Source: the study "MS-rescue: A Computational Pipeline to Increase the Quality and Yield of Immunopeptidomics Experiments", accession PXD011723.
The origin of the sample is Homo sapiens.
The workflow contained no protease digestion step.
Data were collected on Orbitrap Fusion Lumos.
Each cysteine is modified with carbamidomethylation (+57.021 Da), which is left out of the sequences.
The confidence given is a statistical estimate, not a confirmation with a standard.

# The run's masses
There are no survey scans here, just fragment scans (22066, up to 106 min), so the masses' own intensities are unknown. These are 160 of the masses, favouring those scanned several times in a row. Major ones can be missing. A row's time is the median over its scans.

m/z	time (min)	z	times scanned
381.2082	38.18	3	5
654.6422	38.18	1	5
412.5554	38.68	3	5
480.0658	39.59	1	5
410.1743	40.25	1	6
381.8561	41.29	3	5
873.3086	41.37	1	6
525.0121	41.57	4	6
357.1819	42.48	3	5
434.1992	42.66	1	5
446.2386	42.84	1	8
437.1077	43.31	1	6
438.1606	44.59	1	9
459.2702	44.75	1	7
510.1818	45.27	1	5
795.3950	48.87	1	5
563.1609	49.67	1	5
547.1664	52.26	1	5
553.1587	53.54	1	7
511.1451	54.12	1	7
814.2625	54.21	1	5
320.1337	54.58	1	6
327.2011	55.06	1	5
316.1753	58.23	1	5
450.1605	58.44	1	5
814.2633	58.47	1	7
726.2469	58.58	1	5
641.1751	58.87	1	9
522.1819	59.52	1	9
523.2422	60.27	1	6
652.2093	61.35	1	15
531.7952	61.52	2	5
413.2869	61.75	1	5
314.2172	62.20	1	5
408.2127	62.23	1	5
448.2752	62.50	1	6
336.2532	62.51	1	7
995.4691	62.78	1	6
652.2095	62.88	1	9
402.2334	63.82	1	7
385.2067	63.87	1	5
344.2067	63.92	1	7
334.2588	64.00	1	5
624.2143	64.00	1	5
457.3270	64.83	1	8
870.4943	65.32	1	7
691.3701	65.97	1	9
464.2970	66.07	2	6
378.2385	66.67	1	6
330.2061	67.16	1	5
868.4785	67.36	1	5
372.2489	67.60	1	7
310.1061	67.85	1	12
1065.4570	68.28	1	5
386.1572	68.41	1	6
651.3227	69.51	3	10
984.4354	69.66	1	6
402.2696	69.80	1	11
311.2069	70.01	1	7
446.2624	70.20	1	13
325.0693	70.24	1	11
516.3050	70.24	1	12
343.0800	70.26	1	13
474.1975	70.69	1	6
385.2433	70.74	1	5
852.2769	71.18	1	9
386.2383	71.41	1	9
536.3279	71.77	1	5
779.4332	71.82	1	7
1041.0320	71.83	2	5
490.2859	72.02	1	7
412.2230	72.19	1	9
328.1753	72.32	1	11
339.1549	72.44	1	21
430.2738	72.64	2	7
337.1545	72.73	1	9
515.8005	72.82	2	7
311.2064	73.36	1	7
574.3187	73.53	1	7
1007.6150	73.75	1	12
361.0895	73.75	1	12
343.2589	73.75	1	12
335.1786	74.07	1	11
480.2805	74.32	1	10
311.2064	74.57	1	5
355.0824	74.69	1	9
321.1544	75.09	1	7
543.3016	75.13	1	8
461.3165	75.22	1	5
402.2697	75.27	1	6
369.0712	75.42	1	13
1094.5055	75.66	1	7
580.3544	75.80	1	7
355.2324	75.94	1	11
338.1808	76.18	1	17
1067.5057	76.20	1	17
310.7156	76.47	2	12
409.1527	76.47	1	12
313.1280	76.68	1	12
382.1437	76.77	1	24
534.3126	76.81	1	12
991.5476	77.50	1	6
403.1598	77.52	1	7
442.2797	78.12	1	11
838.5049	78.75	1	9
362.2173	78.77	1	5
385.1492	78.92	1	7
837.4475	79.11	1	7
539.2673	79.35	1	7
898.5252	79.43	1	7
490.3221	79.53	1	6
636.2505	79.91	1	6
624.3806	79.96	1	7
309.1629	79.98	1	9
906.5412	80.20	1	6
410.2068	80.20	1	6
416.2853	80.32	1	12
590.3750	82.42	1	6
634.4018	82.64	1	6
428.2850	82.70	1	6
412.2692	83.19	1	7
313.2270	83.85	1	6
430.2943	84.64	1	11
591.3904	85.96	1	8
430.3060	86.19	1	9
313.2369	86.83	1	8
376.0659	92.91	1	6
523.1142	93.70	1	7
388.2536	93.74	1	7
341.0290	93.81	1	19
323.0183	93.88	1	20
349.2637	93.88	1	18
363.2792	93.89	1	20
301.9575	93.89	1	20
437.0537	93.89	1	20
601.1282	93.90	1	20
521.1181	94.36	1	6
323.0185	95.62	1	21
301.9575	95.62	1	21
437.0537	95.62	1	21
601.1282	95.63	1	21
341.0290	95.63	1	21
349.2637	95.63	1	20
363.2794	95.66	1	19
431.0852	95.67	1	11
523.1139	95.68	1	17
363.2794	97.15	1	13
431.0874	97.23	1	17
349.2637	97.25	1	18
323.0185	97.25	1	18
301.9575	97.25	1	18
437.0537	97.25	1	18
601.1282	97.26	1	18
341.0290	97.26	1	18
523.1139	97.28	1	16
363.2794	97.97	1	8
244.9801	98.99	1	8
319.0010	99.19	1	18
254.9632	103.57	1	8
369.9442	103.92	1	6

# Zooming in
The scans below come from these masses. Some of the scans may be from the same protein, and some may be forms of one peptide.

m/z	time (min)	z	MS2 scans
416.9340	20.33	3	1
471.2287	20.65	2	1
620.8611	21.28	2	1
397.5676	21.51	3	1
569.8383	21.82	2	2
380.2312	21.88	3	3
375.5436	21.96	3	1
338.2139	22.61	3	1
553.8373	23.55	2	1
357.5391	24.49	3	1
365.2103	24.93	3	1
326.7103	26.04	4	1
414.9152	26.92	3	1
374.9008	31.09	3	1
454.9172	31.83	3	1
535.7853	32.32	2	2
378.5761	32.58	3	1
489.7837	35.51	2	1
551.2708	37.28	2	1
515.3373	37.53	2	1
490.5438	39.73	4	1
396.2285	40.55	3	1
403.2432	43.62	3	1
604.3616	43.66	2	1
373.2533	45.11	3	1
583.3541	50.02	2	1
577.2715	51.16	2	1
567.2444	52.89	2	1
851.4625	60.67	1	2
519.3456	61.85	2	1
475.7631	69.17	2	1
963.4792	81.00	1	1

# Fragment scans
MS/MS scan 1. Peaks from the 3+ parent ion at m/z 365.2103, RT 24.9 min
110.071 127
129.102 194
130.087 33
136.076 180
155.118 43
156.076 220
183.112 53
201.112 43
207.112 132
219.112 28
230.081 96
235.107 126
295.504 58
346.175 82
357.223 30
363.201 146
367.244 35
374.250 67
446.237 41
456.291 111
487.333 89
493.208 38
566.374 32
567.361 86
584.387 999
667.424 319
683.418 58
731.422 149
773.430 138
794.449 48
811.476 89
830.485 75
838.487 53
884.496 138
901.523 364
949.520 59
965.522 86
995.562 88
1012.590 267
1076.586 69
Peptide candidates:
  KAYM[Oxidation]PLRAK, very strong, 99%
From: PHD finger protein 19 (PHF19, Q5T6S3)
Peak assignments: 129.102 y1-H2O+, 130.087 y1-NH3+, 136.076 imm. Y, 183.112 b2-NH3+, 207.112 internal AY-CO, 235.107 internal AY, 346.175 b3-NH3+, 357.223 y3-NH3+, 363.201 b3+, 367.244 internal PLR, 374.250 y3+, 446.237 b4-CH4SO+, 487.333 y4+, 493.208 b4-NH3+, 567.361 y5-NH3+, 584.387 y5+, 667.424 y6-CH4SO+, 731.422 y6+, 830.485 y7-CH4SO+, 901.523 y8-CH4SO+, 965.522 y8+

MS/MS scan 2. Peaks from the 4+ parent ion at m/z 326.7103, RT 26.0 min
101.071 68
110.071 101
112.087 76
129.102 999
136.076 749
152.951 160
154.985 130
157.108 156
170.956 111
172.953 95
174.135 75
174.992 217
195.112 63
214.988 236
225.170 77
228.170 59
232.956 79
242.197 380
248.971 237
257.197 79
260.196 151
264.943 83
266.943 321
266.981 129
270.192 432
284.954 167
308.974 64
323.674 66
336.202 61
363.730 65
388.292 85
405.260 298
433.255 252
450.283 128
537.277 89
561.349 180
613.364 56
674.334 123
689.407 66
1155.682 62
Peptide candidates:
  RLYKQQVKKL, very strong, 99%
From: Centrosomal protein of 70 kDa (CEP70, Q8NHQ1)
Peak assignments: 101.071 imm. Q, 112.087 imm. R-NH3, 136.076 imm. Y, 242.197 a2+, 260.196 y2+, 270.192 b2+, 336.202 b5-H2O++, 363.730 y6-NH3++, 388.292 y3+, 405.260 a3+, 433.255 b3+, 561.349 b4+, 689.407 b5+

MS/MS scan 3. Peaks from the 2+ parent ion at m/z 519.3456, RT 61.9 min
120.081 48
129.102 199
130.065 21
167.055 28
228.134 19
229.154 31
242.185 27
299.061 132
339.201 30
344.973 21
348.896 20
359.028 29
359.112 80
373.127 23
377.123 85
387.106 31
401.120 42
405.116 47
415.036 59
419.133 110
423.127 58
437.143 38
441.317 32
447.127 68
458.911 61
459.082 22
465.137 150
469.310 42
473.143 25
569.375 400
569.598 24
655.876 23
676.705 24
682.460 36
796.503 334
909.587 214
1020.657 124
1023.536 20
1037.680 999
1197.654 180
Peptide candidates:
  KLNIPAILR, strong, 95%
From: PHD finger protein 14 (PHF14, O94880)
Peak assignments: 242.185 b2+, 339.201 b3-NH3+, 441.317 a4+, 469.310 b4+, 569.375 y5+, 682.460 y6+, 796.503 y7+, 909.587 y8+, 1037.680 p+

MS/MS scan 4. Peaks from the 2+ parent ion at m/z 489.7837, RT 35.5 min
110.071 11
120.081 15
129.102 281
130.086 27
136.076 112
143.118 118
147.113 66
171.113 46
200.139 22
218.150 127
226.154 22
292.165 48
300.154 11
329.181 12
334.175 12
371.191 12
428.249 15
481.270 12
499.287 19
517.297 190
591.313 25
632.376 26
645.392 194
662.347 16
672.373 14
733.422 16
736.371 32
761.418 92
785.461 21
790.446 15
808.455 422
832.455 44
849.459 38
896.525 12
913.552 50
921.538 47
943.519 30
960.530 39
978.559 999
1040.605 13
Peptide candidates:
  GLYKGLEAK, very strong, 99%
From: Peroxisomal membrane protein PMP34 (SLC25A17, O43808)
Peak assignments: 129.102 y1-H2O+, 130.086 y1-NH3+, 136.076 imm. Y, 143.118 a2+, 147.113 y1+, 171.113 b2+, 200.139 y2-H2O+, 218.150 y2+, 292.165 internal YK, 300.154 internal GLE, 329.181 y3-H2O+, 334.175 b3+, 371.191 internal GLEA, 428.249 internal KGLE, 481.270 p-NH3++, 499.287 y5-H2O+, 517.297 y5+, 632.376 b6+, 645.392 y6+, 733.422 a7+, 761.418 b7+, 790.446 y7-H2O+, 808.455 y7+, 832.455 b8+, 921.538 y8+, 978.559 p+

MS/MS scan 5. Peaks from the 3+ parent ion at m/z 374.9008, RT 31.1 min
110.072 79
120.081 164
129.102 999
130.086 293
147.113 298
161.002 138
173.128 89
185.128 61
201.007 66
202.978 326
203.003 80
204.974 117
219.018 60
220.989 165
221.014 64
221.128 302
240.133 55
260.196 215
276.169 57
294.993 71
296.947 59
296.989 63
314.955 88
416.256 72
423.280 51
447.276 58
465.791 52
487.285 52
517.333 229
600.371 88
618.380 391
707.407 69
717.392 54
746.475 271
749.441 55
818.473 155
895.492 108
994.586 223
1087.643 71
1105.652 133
Peptide candidates:
  KTFKTGSILK, very strong, 99%
From: Transcription factor E4F1 (E4F1, Q66K89)
Peak assignments: 120.081 imm. F, 129.102 y1-H2O+, 130.086 y1-NH3+, 147.113 y1+, 260.196 y2+, 447.276 y8++, 517.333 y5+, 600.371 y6-H2O+, 618.380 y6+, 746.475 y7+, 994.586 y9+

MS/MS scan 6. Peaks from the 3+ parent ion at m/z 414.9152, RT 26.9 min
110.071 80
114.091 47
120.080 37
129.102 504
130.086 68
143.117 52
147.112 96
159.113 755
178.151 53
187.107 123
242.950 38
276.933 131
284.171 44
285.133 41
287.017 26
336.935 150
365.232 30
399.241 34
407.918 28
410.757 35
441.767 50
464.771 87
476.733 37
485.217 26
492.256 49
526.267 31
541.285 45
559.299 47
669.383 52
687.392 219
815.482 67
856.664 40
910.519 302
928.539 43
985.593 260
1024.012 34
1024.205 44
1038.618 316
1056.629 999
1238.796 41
Peptide candidates:
  SVAGLKKQFHK, very strong, 99%
From: Endophilin-A1 (SH3GL2, Q99962) (or a close relative)
Peak assignments: 110.071 imm. H, 120.080 imm. F, 129.102 y1-H2O+, 130.086 y1-NH3+, 147.112 y1+, 159.113 a2+, 187.107 b2+, 284.171 y2+, 285.133 internal FH, 541.285 y4-H2O+, 559.299 y4+, 687.392 y5+, 815.482 y6+, 985.593 y8+, 1056.629 y9+

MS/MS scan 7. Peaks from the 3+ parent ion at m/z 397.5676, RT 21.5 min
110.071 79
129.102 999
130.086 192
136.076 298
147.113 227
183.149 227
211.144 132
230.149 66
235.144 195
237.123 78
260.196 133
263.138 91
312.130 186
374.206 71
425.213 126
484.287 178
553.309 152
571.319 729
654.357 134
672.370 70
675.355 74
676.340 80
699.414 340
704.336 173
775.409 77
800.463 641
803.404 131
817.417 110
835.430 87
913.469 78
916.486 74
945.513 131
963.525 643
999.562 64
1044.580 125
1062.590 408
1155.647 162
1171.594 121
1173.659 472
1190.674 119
Peptide candidates:
  KVYTKSSHLK, very strong, 99%
From: Krueppel-like factor 3 (KLF3, P57682) (or a close relative)
Peak assignments: 110.071 imm. H, 129.102 y1-H2O+, 130.086 y1-NH3+, 136.076 imm. Y, 147.113 y1+, 211.144 b2-NH3+, 230.149 internal TK, 235.144 internal VY-CO, 260.196 y2+, 263.138 internal VY, 312.130 internal SSH, 374.206 b3-NH3+, 425.213 internal SSHL, 484.287 y4+, 553.309 y5-H2O+, 571.319 y5+, 699.414 y6+, 800.463 y7+, 945.513 y8-H2O+, 963.525 y8+, 1044.580 b9+, 1062.590 y9+

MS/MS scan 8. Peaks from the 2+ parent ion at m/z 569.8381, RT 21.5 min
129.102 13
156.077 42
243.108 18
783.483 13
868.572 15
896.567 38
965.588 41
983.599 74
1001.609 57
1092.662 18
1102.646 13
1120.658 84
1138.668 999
Peptide candidates:
  KLREKQLSH, strong, 90%
From: Protein BEX1 (BEX1, Q9HBH7) (or a close relative)
Peak assignments: 156.077 y1+, 243.108 y2+, 783.483 b6+, 868.572 a7+, 896.567 b7+, 965.588 b8-H2O+, 983.599 b8+, 1138.668 p+

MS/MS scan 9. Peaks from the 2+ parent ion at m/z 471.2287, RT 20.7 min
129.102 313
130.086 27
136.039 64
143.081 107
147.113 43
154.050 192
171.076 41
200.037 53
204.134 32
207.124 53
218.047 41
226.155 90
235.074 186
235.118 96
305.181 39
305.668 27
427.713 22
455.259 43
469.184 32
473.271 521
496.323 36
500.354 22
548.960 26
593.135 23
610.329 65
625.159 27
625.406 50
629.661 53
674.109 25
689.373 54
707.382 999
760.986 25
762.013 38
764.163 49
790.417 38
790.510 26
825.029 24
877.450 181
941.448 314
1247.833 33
Peptide candidates:
  SM[Oxidation]PHPATGK, very strong, 99%
From: Treacle protein (TCOF1, Q13428)
Peak assignments: 129.102 y1-H2O+, 130.086 y1-NH3+, 147.113 y1+, 171.076 b2-CH4SO+, 204.134 y2+, 207.124 internal PH-CO, 235.074 b2+, 235.118 internal PH, 305.181 y3+, 305.668 y6++, 427.713 y8++, 455.259 y5-H2O+, 469.184 b4+, 473.271 y5+, 610.329 y6+, 689.373 y7-H2O+, 707.382 y7+, 790.417 y8-CH4SO+, 941.448 p+

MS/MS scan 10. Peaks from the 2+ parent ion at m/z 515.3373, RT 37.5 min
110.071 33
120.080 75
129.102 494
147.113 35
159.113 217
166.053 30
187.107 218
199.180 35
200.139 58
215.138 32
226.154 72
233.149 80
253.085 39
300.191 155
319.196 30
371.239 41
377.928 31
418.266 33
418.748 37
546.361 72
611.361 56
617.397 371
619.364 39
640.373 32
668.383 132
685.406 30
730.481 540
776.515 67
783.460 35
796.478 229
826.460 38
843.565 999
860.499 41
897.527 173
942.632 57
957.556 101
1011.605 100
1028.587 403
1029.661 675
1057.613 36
Peptide candidates:
  SVIIAKVTAK, very strong, 99%
From: MICOS complex subunit MIC27 (APOOL, Q6UXV4)
Peak assignments: 129.102 y1-H2O+, 147.113 y1+, 159.113 a2+, 187.107 b2+, 200.139 y2-H2O+, 300.191 b3+, 319.196 y3+, 418.266 y4+, 546.361 y5+, 617.397 y6+, 730.481 y7+, 843.565 y8+, 942.632 y9+, 1029.661 p+

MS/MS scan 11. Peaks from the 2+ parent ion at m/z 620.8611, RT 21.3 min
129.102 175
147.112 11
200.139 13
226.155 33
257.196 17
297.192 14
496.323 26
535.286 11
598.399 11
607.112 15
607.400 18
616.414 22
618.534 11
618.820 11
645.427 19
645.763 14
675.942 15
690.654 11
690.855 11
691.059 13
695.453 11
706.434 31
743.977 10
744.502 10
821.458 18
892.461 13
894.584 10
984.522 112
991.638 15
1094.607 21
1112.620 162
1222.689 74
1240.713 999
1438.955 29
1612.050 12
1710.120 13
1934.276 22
Peptide candidates:
  KKYDKFRQK, very strong, 99%
From: Ras association domain-containing protein 5 (RASSF5, Q8WWW0)
Peak assignments: 129.102 y1-H2O+, 147.112 y1+, 257.196 b2+, 535.286 b4+, 706.434 y5+, 821.458 y6+, 984.522 y7+, 1094.607 b8+, 1112.620 y8+, 1240.713 p+

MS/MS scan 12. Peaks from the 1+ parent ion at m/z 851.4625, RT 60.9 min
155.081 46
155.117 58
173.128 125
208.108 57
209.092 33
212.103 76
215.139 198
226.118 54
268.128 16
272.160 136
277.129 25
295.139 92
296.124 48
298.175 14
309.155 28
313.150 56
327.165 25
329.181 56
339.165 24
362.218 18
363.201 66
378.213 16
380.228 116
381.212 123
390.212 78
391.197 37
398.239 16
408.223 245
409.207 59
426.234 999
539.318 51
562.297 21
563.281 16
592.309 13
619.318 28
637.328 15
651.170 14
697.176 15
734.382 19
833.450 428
Peptide candidates:
  QPSIPGGPV, very strong, 99%
From: Alpha-2-HS-glycoprotein (AHSG, P12763, Bos taurus), a common contaminant
Peak assignments: 155.081 internal PG, 212.103 internal PGG, 215.139 y2+, 226.118 b2+, 272.160 y3+, 298.175 internal PSI, 309.155 internal PGGP, 313.150 b3+, 329.181 y4+, 398.239 a4+, 408.223 b4-H2O+, 409.207 b4-NH3+, 426.234 b4+, 539.318 y6+, 562.297 b6-H2O+, 563.281 b6-NH3+, 619.318 b7-H2O+, 637.328 b7+, 734.382 b8+, 833.450 p-H2O+

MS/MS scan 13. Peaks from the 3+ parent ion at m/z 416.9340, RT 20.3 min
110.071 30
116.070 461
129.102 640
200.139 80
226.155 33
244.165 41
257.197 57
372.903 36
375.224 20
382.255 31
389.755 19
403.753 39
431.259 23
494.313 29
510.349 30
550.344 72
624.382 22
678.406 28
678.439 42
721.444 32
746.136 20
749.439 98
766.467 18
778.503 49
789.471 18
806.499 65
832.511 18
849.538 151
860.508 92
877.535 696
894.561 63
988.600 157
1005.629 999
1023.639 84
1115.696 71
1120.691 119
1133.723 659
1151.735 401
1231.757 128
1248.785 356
Peptide candidates:
  KPRKPAGAAKKP, very strong, 99%
From: Histone H1.3 (H1-3, P16402)
Peak assignments: 116.070 y1+, 200.139 internal AK, 226.155 b2+, 244.165 y2+, 257.197 internal KK, 382.255 b3+, 403.753 b8++, 494.313 b10-H2O++, 510.349 b4+, 550.344 internal PRKPA, 678.439 b6+, 778.503 a8+, 789.471 b8-NH3+, 806.499 b8+, 849.538 a9+, 860.508 b9-NH3+, 877.535 b9+, 988.600 b10-NH3+, 1005.629 b10+, 1023.639 y10+, 1120.691 y11+, 1133.723 b11+, 1248.785 p+

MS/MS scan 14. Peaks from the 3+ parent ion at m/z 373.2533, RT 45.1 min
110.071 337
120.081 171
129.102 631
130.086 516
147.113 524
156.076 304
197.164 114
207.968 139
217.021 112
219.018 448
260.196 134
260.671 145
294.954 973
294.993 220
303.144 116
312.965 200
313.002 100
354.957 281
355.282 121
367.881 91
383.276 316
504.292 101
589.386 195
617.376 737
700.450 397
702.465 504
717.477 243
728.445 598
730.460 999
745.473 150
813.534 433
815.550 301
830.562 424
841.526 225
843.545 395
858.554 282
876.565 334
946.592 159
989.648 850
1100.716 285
Peptide candidates: no reliable match

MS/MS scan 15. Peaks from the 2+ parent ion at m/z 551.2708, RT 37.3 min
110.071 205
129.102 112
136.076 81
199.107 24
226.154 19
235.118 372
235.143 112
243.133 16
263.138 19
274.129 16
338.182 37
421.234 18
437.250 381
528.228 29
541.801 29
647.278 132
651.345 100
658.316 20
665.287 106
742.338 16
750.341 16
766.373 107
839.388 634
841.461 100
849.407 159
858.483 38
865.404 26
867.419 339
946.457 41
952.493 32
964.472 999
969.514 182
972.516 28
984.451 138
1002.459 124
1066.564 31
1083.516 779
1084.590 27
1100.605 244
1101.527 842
Peptide candidates:
  HPTDVDYRV, very strong, 99%
From: Pescadillo homolog (PES1, O00541)
Peak assignments: 110.071 imm. H, 136.076 imm. Y, 199.107 internal PT, 235.118 b2+, 437.250 y3+, 528.228 internal PTDVD, 647.278 b6-H2O+, 651.345 y5+, 665.287 b6+, 766.373 y6+, 849.407 y7-H2O+, 867.419 y7+, 946.457 y8-H2O+, 964.472 y8+, 984.451 b8+, 1101.527 p+

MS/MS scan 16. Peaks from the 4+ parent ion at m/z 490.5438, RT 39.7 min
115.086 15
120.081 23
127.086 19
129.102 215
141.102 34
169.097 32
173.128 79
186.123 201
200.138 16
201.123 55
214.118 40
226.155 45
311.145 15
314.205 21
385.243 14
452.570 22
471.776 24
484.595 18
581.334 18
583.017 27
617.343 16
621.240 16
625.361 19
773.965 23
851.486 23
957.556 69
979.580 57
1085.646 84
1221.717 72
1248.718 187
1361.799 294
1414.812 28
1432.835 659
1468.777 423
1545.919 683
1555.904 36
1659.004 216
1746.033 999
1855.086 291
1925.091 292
Peptide candidates:
  NVSLLALYKGKKERPRS, very strong, 98%
From: Small ribosomal subunit protein uS12 (RPS23, P62266)
Peak assignments: 173.128 internal SL-CO, 186.123 a2+, 201.123 internal SL, 214.118 b2+, 314.205 internal SLL, 385.243 internal SLLA, 957.556 y8+, 1085.646 y9+, 1248.718 y10+, 1361.799 y11+, 1414.812 y12-H2O+, 1432.835 y12+, 1545.919 y13+, 1659.004 y14+, 1746.033 y15+

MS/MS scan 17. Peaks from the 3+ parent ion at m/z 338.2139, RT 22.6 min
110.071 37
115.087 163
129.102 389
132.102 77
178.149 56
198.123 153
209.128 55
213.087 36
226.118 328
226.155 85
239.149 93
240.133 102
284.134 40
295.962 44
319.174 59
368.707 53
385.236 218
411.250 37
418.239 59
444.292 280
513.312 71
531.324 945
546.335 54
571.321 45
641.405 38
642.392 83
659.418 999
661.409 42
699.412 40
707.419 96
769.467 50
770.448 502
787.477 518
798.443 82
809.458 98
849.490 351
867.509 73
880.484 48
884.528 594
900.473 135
Peptide candidates:
  KPQKSGRVL, very strong, 99%
From: T-cell surface glycoprotein CD5 (CD5, P06127)
Peak assignments: 132.102 y1+, 198.123 internal PQ-CO, 209.128 b2-NH3+, 226.118 internal PQ, 226.155 b2+, 385.236 y7-H2O++, 444.292 y4+, 513.312 y5-H2O+, 531.324 y5+, 641.405 y6-H2O+, 642.392 y6-NH3+, 659.418 y6+, 769.467 y7-H2O+, 770.448 y7-NH3+, 787.477 y7+, 867.509 y8-NH3+, 884.528 y8+

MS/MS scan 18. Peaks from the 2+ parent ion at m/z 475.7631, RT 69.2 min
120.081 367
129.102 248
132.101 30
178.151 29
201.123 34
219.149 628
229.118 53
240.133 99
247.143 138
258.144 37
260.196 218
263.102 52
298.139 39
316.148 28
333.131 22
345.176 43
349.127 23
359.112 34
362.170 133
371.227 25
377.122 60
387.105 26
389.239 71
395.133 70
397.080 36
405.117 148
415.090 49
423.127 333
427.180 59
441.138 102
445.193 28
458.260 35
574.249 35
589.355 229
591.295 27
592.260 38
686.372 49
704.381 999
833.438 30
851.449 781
Peptide candidates:
  VFDLSEKL, strong, 95%
From: COP9 signalosome complex subunit 5 (COPS5, Q92905)
Peak assignments: 120.081 imm. F, 132.101 y1+, 201.123 internal LS, 219.149 a2+, 229.118 internal DL, 240.133 internal EK-H2O, 247.143 b2+, 258.144 internal EK, 260.196 y2+, 263.102 internal FD, 298.139 internal DLS-H2O, 316.148 internal DLS, 345.176 internal SEK, 362.170 b3+, 371.227 y3-H2O+, 389.239 y3+, 445.193 internal DLSE, 458.260 y4-H2O+, 589.355 y5+, 686.372 y6-H2O+, 704.381 y6+, 833.438 y7-H2O+, 851.449 y7+

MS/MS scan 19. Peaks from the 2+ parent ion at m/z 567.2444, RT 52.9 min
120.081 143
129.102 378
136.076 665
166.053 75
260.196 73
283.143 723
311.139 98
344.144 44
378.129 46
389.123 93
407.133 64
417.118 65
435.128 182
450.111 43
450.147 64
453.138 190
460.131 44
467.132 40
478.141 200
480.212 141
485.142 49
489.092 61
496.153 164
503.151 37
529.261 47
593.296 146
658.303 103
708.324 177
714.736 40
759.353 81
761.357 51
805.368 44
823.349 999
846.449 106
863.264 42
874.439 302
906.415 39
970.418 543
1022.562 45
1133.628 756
Peptide candidates:
  YFDDLKGEM[Oxidation], very strong, 99%
From: Ribosome biogenesis protein BMS1 homolog (BMS1, Q14692)
Peak assignments: 120.081 imm. F, 136.076 imm. Y, 166.053 y1+, 283.143 a2+, 311.139 b2+, 344.144 internal DDL, 378.129 internal FDD, 480.212 y4+, 593.296 y5+, 708.324 y6+, 759.353 y7-CH4SO+, 823.349 y7+, 906.415 y8-CH4SO+, 970.418 y8+

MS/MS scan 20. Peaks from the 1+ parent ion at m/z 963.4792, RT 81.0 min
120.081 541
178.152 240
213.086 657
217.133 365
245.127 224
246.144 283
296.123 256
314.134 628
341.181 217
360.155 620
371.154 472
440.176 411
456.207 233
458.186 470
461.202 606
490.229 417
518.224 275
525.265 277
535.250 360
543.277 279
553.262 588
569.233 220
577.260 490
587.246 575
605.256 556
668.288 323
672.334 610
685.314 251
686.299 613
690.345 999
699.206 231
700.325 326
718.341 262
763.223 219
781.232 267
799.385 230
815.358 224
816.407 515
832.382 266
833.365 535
Peptide candidates:
  FPDTGSLNL, very strong, 99%
From: Negative elongation factor A (NELFA, Q9H3P2)
Peak assignments: 120.081 imm. F, 217.133 a2+, 245.127 b2+, 246.144 y2+, 296.123 internal PDT-H2O, 314.134 internal PDT, 360.155 b3+, 371.154 internal PDTG, 458.186 internal PDTGS, 461.202 b4+, 490.229 a5+, 518.224 b5+, 577.260 a6+, 587.246 b6-H2O+, 605.256 b6+, 690.345 a7+, 700.325 b7-H2O+, 718.341 b7+, 799.385 y8-NH3+, 815.358 b8-NH3+, 816.407 y8+, 832.382 b8+

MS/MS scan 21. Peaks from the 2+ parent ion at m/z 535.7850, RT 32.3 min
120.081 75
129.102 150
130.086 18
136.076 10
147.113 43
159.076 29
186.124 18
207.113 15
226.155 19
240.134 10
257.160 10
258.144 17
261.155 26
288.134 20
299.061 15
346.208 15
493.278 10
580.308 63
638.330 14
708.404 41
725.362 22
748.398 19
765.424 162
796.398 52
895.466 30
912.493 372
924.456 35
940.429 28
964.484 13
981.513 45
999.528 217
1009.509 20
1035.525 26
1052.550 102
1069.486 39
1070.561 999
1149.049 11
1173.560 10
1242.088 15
Peptide candidates:
  ASFGKSFAQK, very strong, 99%
From: Multivesicular body subunit 12A (MVB12A, Q96EY5)
Peak assignments: 120.081 imm. F, 129.102 y1-H2O+, 130.086 y1-NH3+, 147.113 y1+, 159.076 b2+, 186.124 internal GK, 257.160 y2-H2O+, 258.144 y2-NH3+, 288.134 b3-H2O+, 346.208 y3+, 493.278 y4+, 580.308 y5+, 708.404 y6+, 725.362 b7+, 748.398 y7-NH3+, 765.424 y7+, 796.398 b8+, 895.466 y8-NH3+, 912.493 y8+, 924.456 b9+, 981.513 y9-H2O+, 999.528 y9+, 1070.561 p+

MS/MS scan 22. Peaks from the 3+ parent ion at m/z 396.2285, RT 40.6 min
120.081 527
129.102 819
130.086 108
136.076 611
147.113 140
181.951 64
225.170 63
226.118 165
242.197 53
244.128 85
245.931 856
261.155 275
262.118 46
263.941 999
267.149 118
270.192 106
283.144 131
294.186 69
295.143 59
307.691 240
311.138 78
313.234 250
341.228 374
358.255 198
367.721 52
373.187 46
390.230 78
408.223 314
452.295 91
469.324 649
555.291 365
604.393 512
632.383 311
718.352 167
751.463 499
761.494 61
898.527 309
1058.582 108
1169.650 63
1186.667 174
Peptide candidates:
  RLAKYFFNK, very strong, 99%
From: Periodic tryptophan protein 2 homolog (PWP2, Q15269)
Peak assignments: 120.081 imm. F, 129.102 y1-H2O+, 130.086 y1-NH3+, 136.076 imm. Y, 147.113 y1+, 242.197 a2+, 244.128 y2-NH3+, 261.155 y2+, 262.118 internal FN, 267.149 internal FF-CO, 270.192 b2+, 283.144 internal YF-CO, 295.143 internal FF, 307.691 b5-H2O++, 311.138 internal YF, 313.234 a3+, 341.228 b3+, 390.230 b6++, 408.223 y3+, 452.295 b4-NH3+, 469.324 b4+, 555.291 y4+, 604.393 a5+, 632.383 b5+, 718.352 y5+, 1186.667 p+

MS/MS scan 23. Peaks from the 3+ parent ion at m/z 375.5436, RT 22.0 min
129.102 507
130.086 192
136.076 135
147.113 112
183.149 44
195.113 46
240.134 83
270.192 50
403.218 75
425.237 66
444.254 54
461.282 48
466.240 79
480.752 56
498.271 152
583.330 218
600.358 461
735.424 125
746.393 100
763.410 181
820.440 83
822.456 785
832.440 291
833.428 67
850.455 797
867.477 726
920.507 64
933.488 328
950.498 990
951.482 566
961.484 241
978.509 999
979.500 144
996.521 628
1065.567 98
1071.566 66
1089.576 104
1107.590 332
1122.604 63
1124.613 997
Peptide candidates:
  RLSSRYSQK, very strong, 99%
From: Protein FAM216A (FAM216A, Q8WUB2)
Peak assignments: 129.102 y1-H2O+, 130.086 y1-NH3+, 136.076 imm. Y, 147.113 y1+, 270.192 b2+, 444.254 b4+, 480.752 b8-H2O++, 583.330 b5-NH3+, 600.358 b5+, 735.424 a6+, 746.393 b6-NH3+, 763.410 b6+, 822.456 a7+, 832.440 b7-H2O+, 833.428 b7-NH3+, 850.455 b7+, 950.498 y8-H2O+, 951.482 y8-NH3+, 961.484 b8-NH3+, 978.509 b8+, 1124.613 p+

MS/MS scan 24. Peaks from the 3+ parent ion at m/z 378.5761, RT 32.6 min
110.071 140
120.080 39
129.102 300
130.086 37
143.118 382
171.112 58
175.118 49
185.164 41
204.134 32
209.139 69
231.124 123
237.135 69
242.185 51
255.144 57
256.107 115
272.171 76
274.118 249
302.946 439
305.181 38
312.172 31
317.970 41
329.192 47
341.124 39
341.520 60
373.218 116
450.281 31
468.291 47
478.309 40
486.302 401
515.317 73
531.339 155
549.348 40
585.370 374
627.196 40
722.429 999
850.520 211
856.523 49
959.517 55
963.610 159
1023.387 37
Peptide candidates:
  AVLKHVLTPR, very strong, 99%
From: 1-acyl-sn-glycerol-3-phosphate acyltransferase epsilon (AGPAT5, Q9NUQ2)
Peak assignments: 110.071 imm. H, 143.118 a2+, 171.112 b2+, 175.118 y1+, 209.139 internal HV-CO, 237.135 internal HV, 242.185 internal LK, 255.144 y2-NH3+, 272.171 y2+, 373.218 y3+, 468.291 y4-H2O+, 478.309 internal VLKH, 486.302 y4+, 531.339 b5-H2O+, 549.348 b5+, 585.370 y5+, 722.429 y6+, 850.520 y7+, 963.610 y8+

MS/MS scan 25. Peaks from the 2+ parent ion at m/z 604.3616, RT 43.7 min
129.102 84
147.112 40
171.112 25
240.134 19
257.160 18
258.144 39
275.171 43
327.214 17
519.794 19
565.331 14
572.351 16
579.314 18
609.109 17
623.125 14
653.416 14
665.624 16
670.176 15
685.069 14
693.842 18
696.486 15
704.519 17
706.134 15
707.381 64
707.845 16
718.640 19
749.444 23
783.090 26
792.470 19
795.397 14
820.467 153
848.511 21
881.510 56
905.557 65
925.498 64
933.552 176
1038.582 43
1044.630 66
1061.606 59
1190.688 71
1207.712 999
Peptide candidates:
  GLRPGPELIQK, very strong, 99%
From: Queuine tRNA-ribosyltransferase catalytic subunit 1 (QTRT1, Q9BXR0)
Peak assignments: 129.102 y1-H2O+, 147.112 y1+, 171.112 b2+, 257.160 y2-H2O+, 258.144 y2-NH3+, 275.171 y2+, 327.214 b3+, 707.381 b7+, 792.470 a8+, 820.467 b8+, 881.510 y8+, 905.557 a9+, 933.552 b9+, 1061.606 b10+, 1207.712 p+

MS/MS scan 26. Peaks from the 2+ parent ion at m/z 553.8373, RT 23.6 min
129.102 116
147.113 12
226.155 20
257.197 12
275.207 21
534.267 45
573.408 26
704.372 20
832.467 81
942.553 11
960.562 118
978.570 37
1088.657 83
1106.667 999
Peptide candidates:
  RVYDLGKKK, very strong, 99%
From: Splicing factor 3B subunit 3 (SF3B3, Q15393)
Peak assignments: 129.102 y1-H2O+, 147.113 y1+, 257.197 y2-H2O+, 275.207 y2+, 534.267 b4+, 573.408 y5+, 704.372 b6+, 832.467 b7+, 942.553 b8-H2O+, 960.562 b8+, 1106.667 p+

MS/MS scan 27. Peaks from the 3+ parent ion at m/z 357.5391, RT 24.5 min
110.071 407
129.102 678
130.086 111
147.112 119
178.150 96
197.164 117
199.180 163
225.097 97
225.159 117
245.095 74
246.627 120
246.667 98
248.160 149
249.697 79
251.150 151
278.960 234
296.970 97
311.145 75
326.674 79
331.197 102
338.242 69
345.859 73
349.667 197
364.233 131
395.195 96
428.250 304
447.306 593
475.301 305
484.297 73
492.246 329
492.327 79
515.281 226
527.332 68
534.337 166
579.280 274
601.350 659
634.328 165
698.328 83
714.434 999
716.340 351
Peptide candidates:
  KLLHSPM[Oxidation]TK, very strong, 99%
From: Guanine nucleotide-binding protein-like 3-like protein (GNL3L, Q9NVN8)
Peak assignments: 110.071 imm. H, 129.102 y1-H2O+, 130.086 y1-NH3+, 147.112 y1+, 225.159 b2-NH3+, 246.627 y4++, 246.667 b4++, 248.160 y2+, 331.197 y3-CH4SO+, 338.242 b3-NH3+, 349.667 y6-H2O++, 364.233 internal LLH, 395.195 y3+, 428.250 y4-CH4SO+, 475.301 b4-NH3+, 492.246 y4+, 492.327 b4+, 515.281 y5-CH4SO+, 579.280 y5+, 698.328 y6-H2O+, 716.340 y6+

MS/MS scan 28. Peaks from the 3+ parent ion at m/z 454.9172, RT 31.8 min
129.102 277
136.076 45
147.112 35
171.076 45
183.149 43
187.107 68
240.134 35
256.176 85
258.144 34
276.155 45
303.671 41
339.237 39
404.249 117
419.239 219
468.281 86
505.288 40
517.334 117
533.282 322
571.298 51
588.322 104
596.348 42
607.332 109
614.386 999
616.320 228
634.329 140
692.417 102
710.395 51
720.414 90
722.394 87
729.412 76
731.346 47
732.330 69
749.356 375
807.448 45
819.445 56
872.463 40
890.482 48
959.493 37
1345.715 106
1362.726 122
Peptide candidates:
  RVYNTDPLKEK, very strong, 99%
From: WD repeat domain phosphoinositide-interacting protein 3 (WDR45B, Q5MNZ6)
Peak assignments: 129.102 y1-H2O+, 136.076 imm. Y, 147.112 y1+, 256.176 b2+, 258.144 y2-H2O+, 276.155 y2+, 339.237 internal PLK, 404.249 y3+, 419.239 b3+, 468.281 internal PLKE, 505.288 a4+, 517.334 y4+, 533.282 b4+, 614.386 y5+, 616.320 b5-H2O+, 634.329 b5+, 729.412 y6+, 731.346 b6-H2O+, 732.330 b6-NH3+, 749.356 b6+, 959.493 b8+, 1362.726 p+

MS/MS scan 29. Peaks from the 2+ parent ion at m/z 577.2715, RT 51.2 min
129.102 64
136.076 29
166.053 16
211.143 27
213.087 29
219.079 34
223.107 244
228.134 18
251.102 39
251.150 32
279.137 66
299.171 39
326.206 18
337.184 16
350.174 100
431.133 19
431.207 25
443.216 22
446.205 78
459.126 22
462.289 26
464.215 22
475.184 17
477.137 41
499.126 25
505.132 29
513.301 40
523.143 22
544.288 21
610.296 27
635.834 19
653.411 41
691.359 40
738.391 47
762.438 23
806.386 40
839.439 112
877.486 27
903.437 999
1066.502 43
Peptide candidates:
  SYPDFLHKM[Oxidation], very strong, 99%
From: Zinc finger protein 644 (ZNF644, Q9H582)
Peak assignments: 136.076 imm. Y, 166.053 y1+, 213.087 internal PD, 223.107 a2+, 251.102 b2+, 251.150 internal LH, 431.207 y3+, 443.216 y7-H2O++, 544.288 y4+, 610.296 internal PDFLH, 691.359 y5+, 738.391 internal PDFLHK, 806.386 y6+, 839.439 y7-CH4SO+, 903.437 y7+, 1066.502 y8+

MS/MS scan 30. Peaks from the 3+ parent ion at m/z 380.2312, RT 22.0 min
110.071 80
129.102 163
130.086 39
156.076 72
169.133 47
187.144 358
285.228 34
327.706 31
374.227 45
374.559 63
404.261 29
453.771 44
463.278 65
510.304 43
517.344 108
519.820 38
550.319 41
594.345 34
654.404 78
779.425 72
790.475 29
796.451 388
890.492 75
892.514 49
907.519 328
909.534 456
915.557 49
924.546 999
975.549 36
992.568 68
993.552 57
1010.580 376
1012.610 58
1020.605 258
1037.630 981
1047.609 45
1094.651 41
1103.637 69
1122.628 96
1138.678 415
Peptide candidates:
  TLNRHLRTK, very strong, 99%
From: Transcription factor E4F1 (E4F1, Q66K89)
Peak assignments: 110.071 imm. H, 129.102 y1-H2O+, 130.086 y1-NH3+, 187.144 a2+, 327.706 y5++, 374.227 p-H2O+++, 374.559 p-NH3+++, 404.261 y3+, 453.771 y7-H2O++, 517.344 y4+, 654.404 y5+, 907.519 y7-NH3+, 924.546 y7+, 975.549 b8-NH3+, 992.568 b8+, 1020.605 y8-NH3+, 1037.630 y8+, 1138.678 p+

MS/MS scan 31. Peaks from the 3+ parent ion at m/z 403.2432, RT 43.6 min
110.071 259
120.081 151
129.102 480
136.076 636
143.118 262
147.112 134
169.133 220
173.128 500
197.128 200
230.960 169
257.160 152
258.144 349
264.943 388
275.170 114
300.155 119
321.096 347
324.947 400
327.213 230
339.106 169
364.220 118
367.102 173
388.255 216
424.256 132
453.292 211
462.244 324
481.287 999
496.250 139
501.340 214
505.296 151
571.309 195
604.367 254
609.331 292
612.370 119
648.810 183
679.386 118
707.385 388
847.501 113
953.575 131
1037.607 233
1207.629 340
The same neutral mass as scan 25, at another charge and at about the same time. The peaks in common include that scan's b3+, b7+, y1+ and y2+.
Peptide candidates:
  GLRPGPELIQK, very strong, 99%
From: Queuine tRNA-ribosyltransferase catalytic subunit 1 (QTRT1, Q9BXR0)
Peak assignments: 129.102 y1-H2O+, 143.118 a2+, 147.112 y1+, 257.160 y2-H2O+, 258.144 y2-NH3+, 275.170 y2+, 327.213 b3+, 364.220 y6++, 388.255 y3+, 453.292 a5+, 481.287 b5+, 501.340 y4+, 612.370 y5-H2O+, 679.386 a7+, 707.385 b7+, 1037.607 y9+

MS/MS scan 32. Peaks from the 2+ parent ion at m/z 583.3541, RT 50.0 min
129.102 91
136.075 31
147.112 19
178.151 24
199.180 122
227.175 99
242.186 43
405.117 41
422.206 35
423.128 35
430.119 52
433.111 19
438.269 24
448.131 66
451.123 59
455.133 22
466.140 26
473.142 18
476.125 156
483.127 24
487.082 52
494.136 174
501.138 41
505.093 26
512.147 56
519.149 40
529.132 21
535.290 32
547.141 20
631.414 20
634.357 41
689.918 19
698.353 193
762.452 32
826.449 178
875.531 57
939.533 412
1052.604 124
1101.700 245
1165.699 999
Peptide candidates:
  IILKYIGM[Oxidation]AK, very strong, 99%
From: ADP-ribosylation factor-like protein 6-interacting protein 1 (ARL6IP1, Q15041)
Peak assignments: 129.102 y1-H2O+, 136.075 imm. Y, 147.112 y1+, 199.180 a2+, 227.175 b2+, 422.206 y4+, 535.290 y5+, 631.414 b5+, 634.357 y6-CH4SO+, 698.353 y6+, 762.452 y7-CH4SO+, 826.449 y7+, 875.531 y8-CH4SO+, 939.533 y8+, 1052.604 y9+, 1165.699 p+

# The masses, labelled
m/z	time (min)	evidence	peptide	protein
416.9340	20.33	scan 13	KPRKPAGAAKKP	H1-3
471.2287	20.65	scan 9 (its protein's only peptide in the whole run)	SM[Oxidation]PHPATGK	TCOF1 (rests on one peptide)
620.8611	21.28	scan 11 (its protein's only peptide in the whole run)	KKYDKFRQK	RASSF5 (rests on one peptide)
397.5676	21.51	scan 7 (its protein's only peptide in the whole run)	KVYTKSSHLK	KLF3 (or a close relative) (rests on one peptide)
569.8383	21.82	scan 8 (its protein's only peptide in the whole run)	KLREKQLSH	BEX1 (or a close relative) (rests on one peptide)
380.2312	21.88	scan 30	TLNRHLRTK	E4F1
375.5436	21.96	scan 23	RLSSRYSQK	FAM216A
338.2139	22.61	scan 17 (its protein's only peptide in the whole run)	KPQKSGRVL	CD5 (rests on one peptide)
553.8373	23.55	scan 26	RVYDLGKKK	SF3B3
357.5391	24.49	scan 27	KLLHSPM[Oxidation]TK	GNL3L
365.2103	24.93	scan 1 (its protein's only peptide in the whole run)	KAYM[Oxidation]PLRAK	PHF19 (rests on one peptide)
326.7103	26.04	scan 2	RLYKQQVKKL	CEP70
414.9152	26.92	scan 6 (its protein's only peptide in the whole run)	SVAGLKKQFHK	SH3GL2 (or a close relative) (rests on one peptide)
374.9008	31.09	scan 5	KTFKTGSILK	E4F1
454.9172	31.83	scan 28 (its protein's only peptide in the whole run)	RVYNTDPLKEK	WDR45B (rests on one peptide)
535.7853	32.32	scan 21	ASFGKSFAQK	MVB12A
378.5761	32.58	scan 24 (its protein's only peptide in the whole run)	AVLKHVLTPR	AGPAT5 (rests on one peptide)
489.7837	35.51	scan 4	GLYKGLEAK	SLC25A17
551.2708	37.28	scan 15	HPTDVDYRV	PES1
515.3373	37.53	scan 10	SVIIAKVTAK	APOOL
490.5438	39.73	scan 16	NVSLLALYKGKKERPRS	RPS23
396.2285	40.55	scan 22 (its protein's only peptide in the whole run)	RLAKYFFNK	PWP2 (rests on one peptide)
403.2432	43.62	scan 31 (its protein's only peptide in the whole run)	GLRPGPELIQK	QTRT1 (rests on one peptide)
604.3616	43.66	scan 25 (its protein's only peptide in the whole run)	GLRPGPELIQK	QTRT1 (rests on one peptide)
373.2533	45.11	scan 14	unassigned	-
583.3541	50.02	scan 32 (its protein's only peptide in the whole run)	IILKYIGM[Oxidation]AK	ARL6IP1 (rests on one peptide)
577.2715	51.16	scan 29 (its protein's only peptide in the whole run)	SYPDFLHKM[Oxidation]	ZNF644 (rests on one peptide)
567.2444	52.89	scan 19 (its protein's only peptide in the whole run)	YFDDLKGEM[Oxidation]	BMS1 (rests on one peptide)
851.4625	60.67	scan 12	QPSIPGGPV	AHSG of Bos taurus, a contaminant
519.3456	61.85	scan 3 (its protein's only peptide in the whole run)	KLNIPAILR	PHF14 (rests on one peptide)
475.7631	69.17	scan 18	VFDLSEKL	COPS5
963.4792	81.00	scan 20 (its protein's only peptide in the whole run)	FPDTGSLNL	NELFA (rests on one peptide)

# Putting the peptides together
- Scans 5 and 30: 2 peptides of Transcription factor E4F1 (E4F1, Q66K89). These scans cover residues 199-208 and 589-597 of its 784 residues.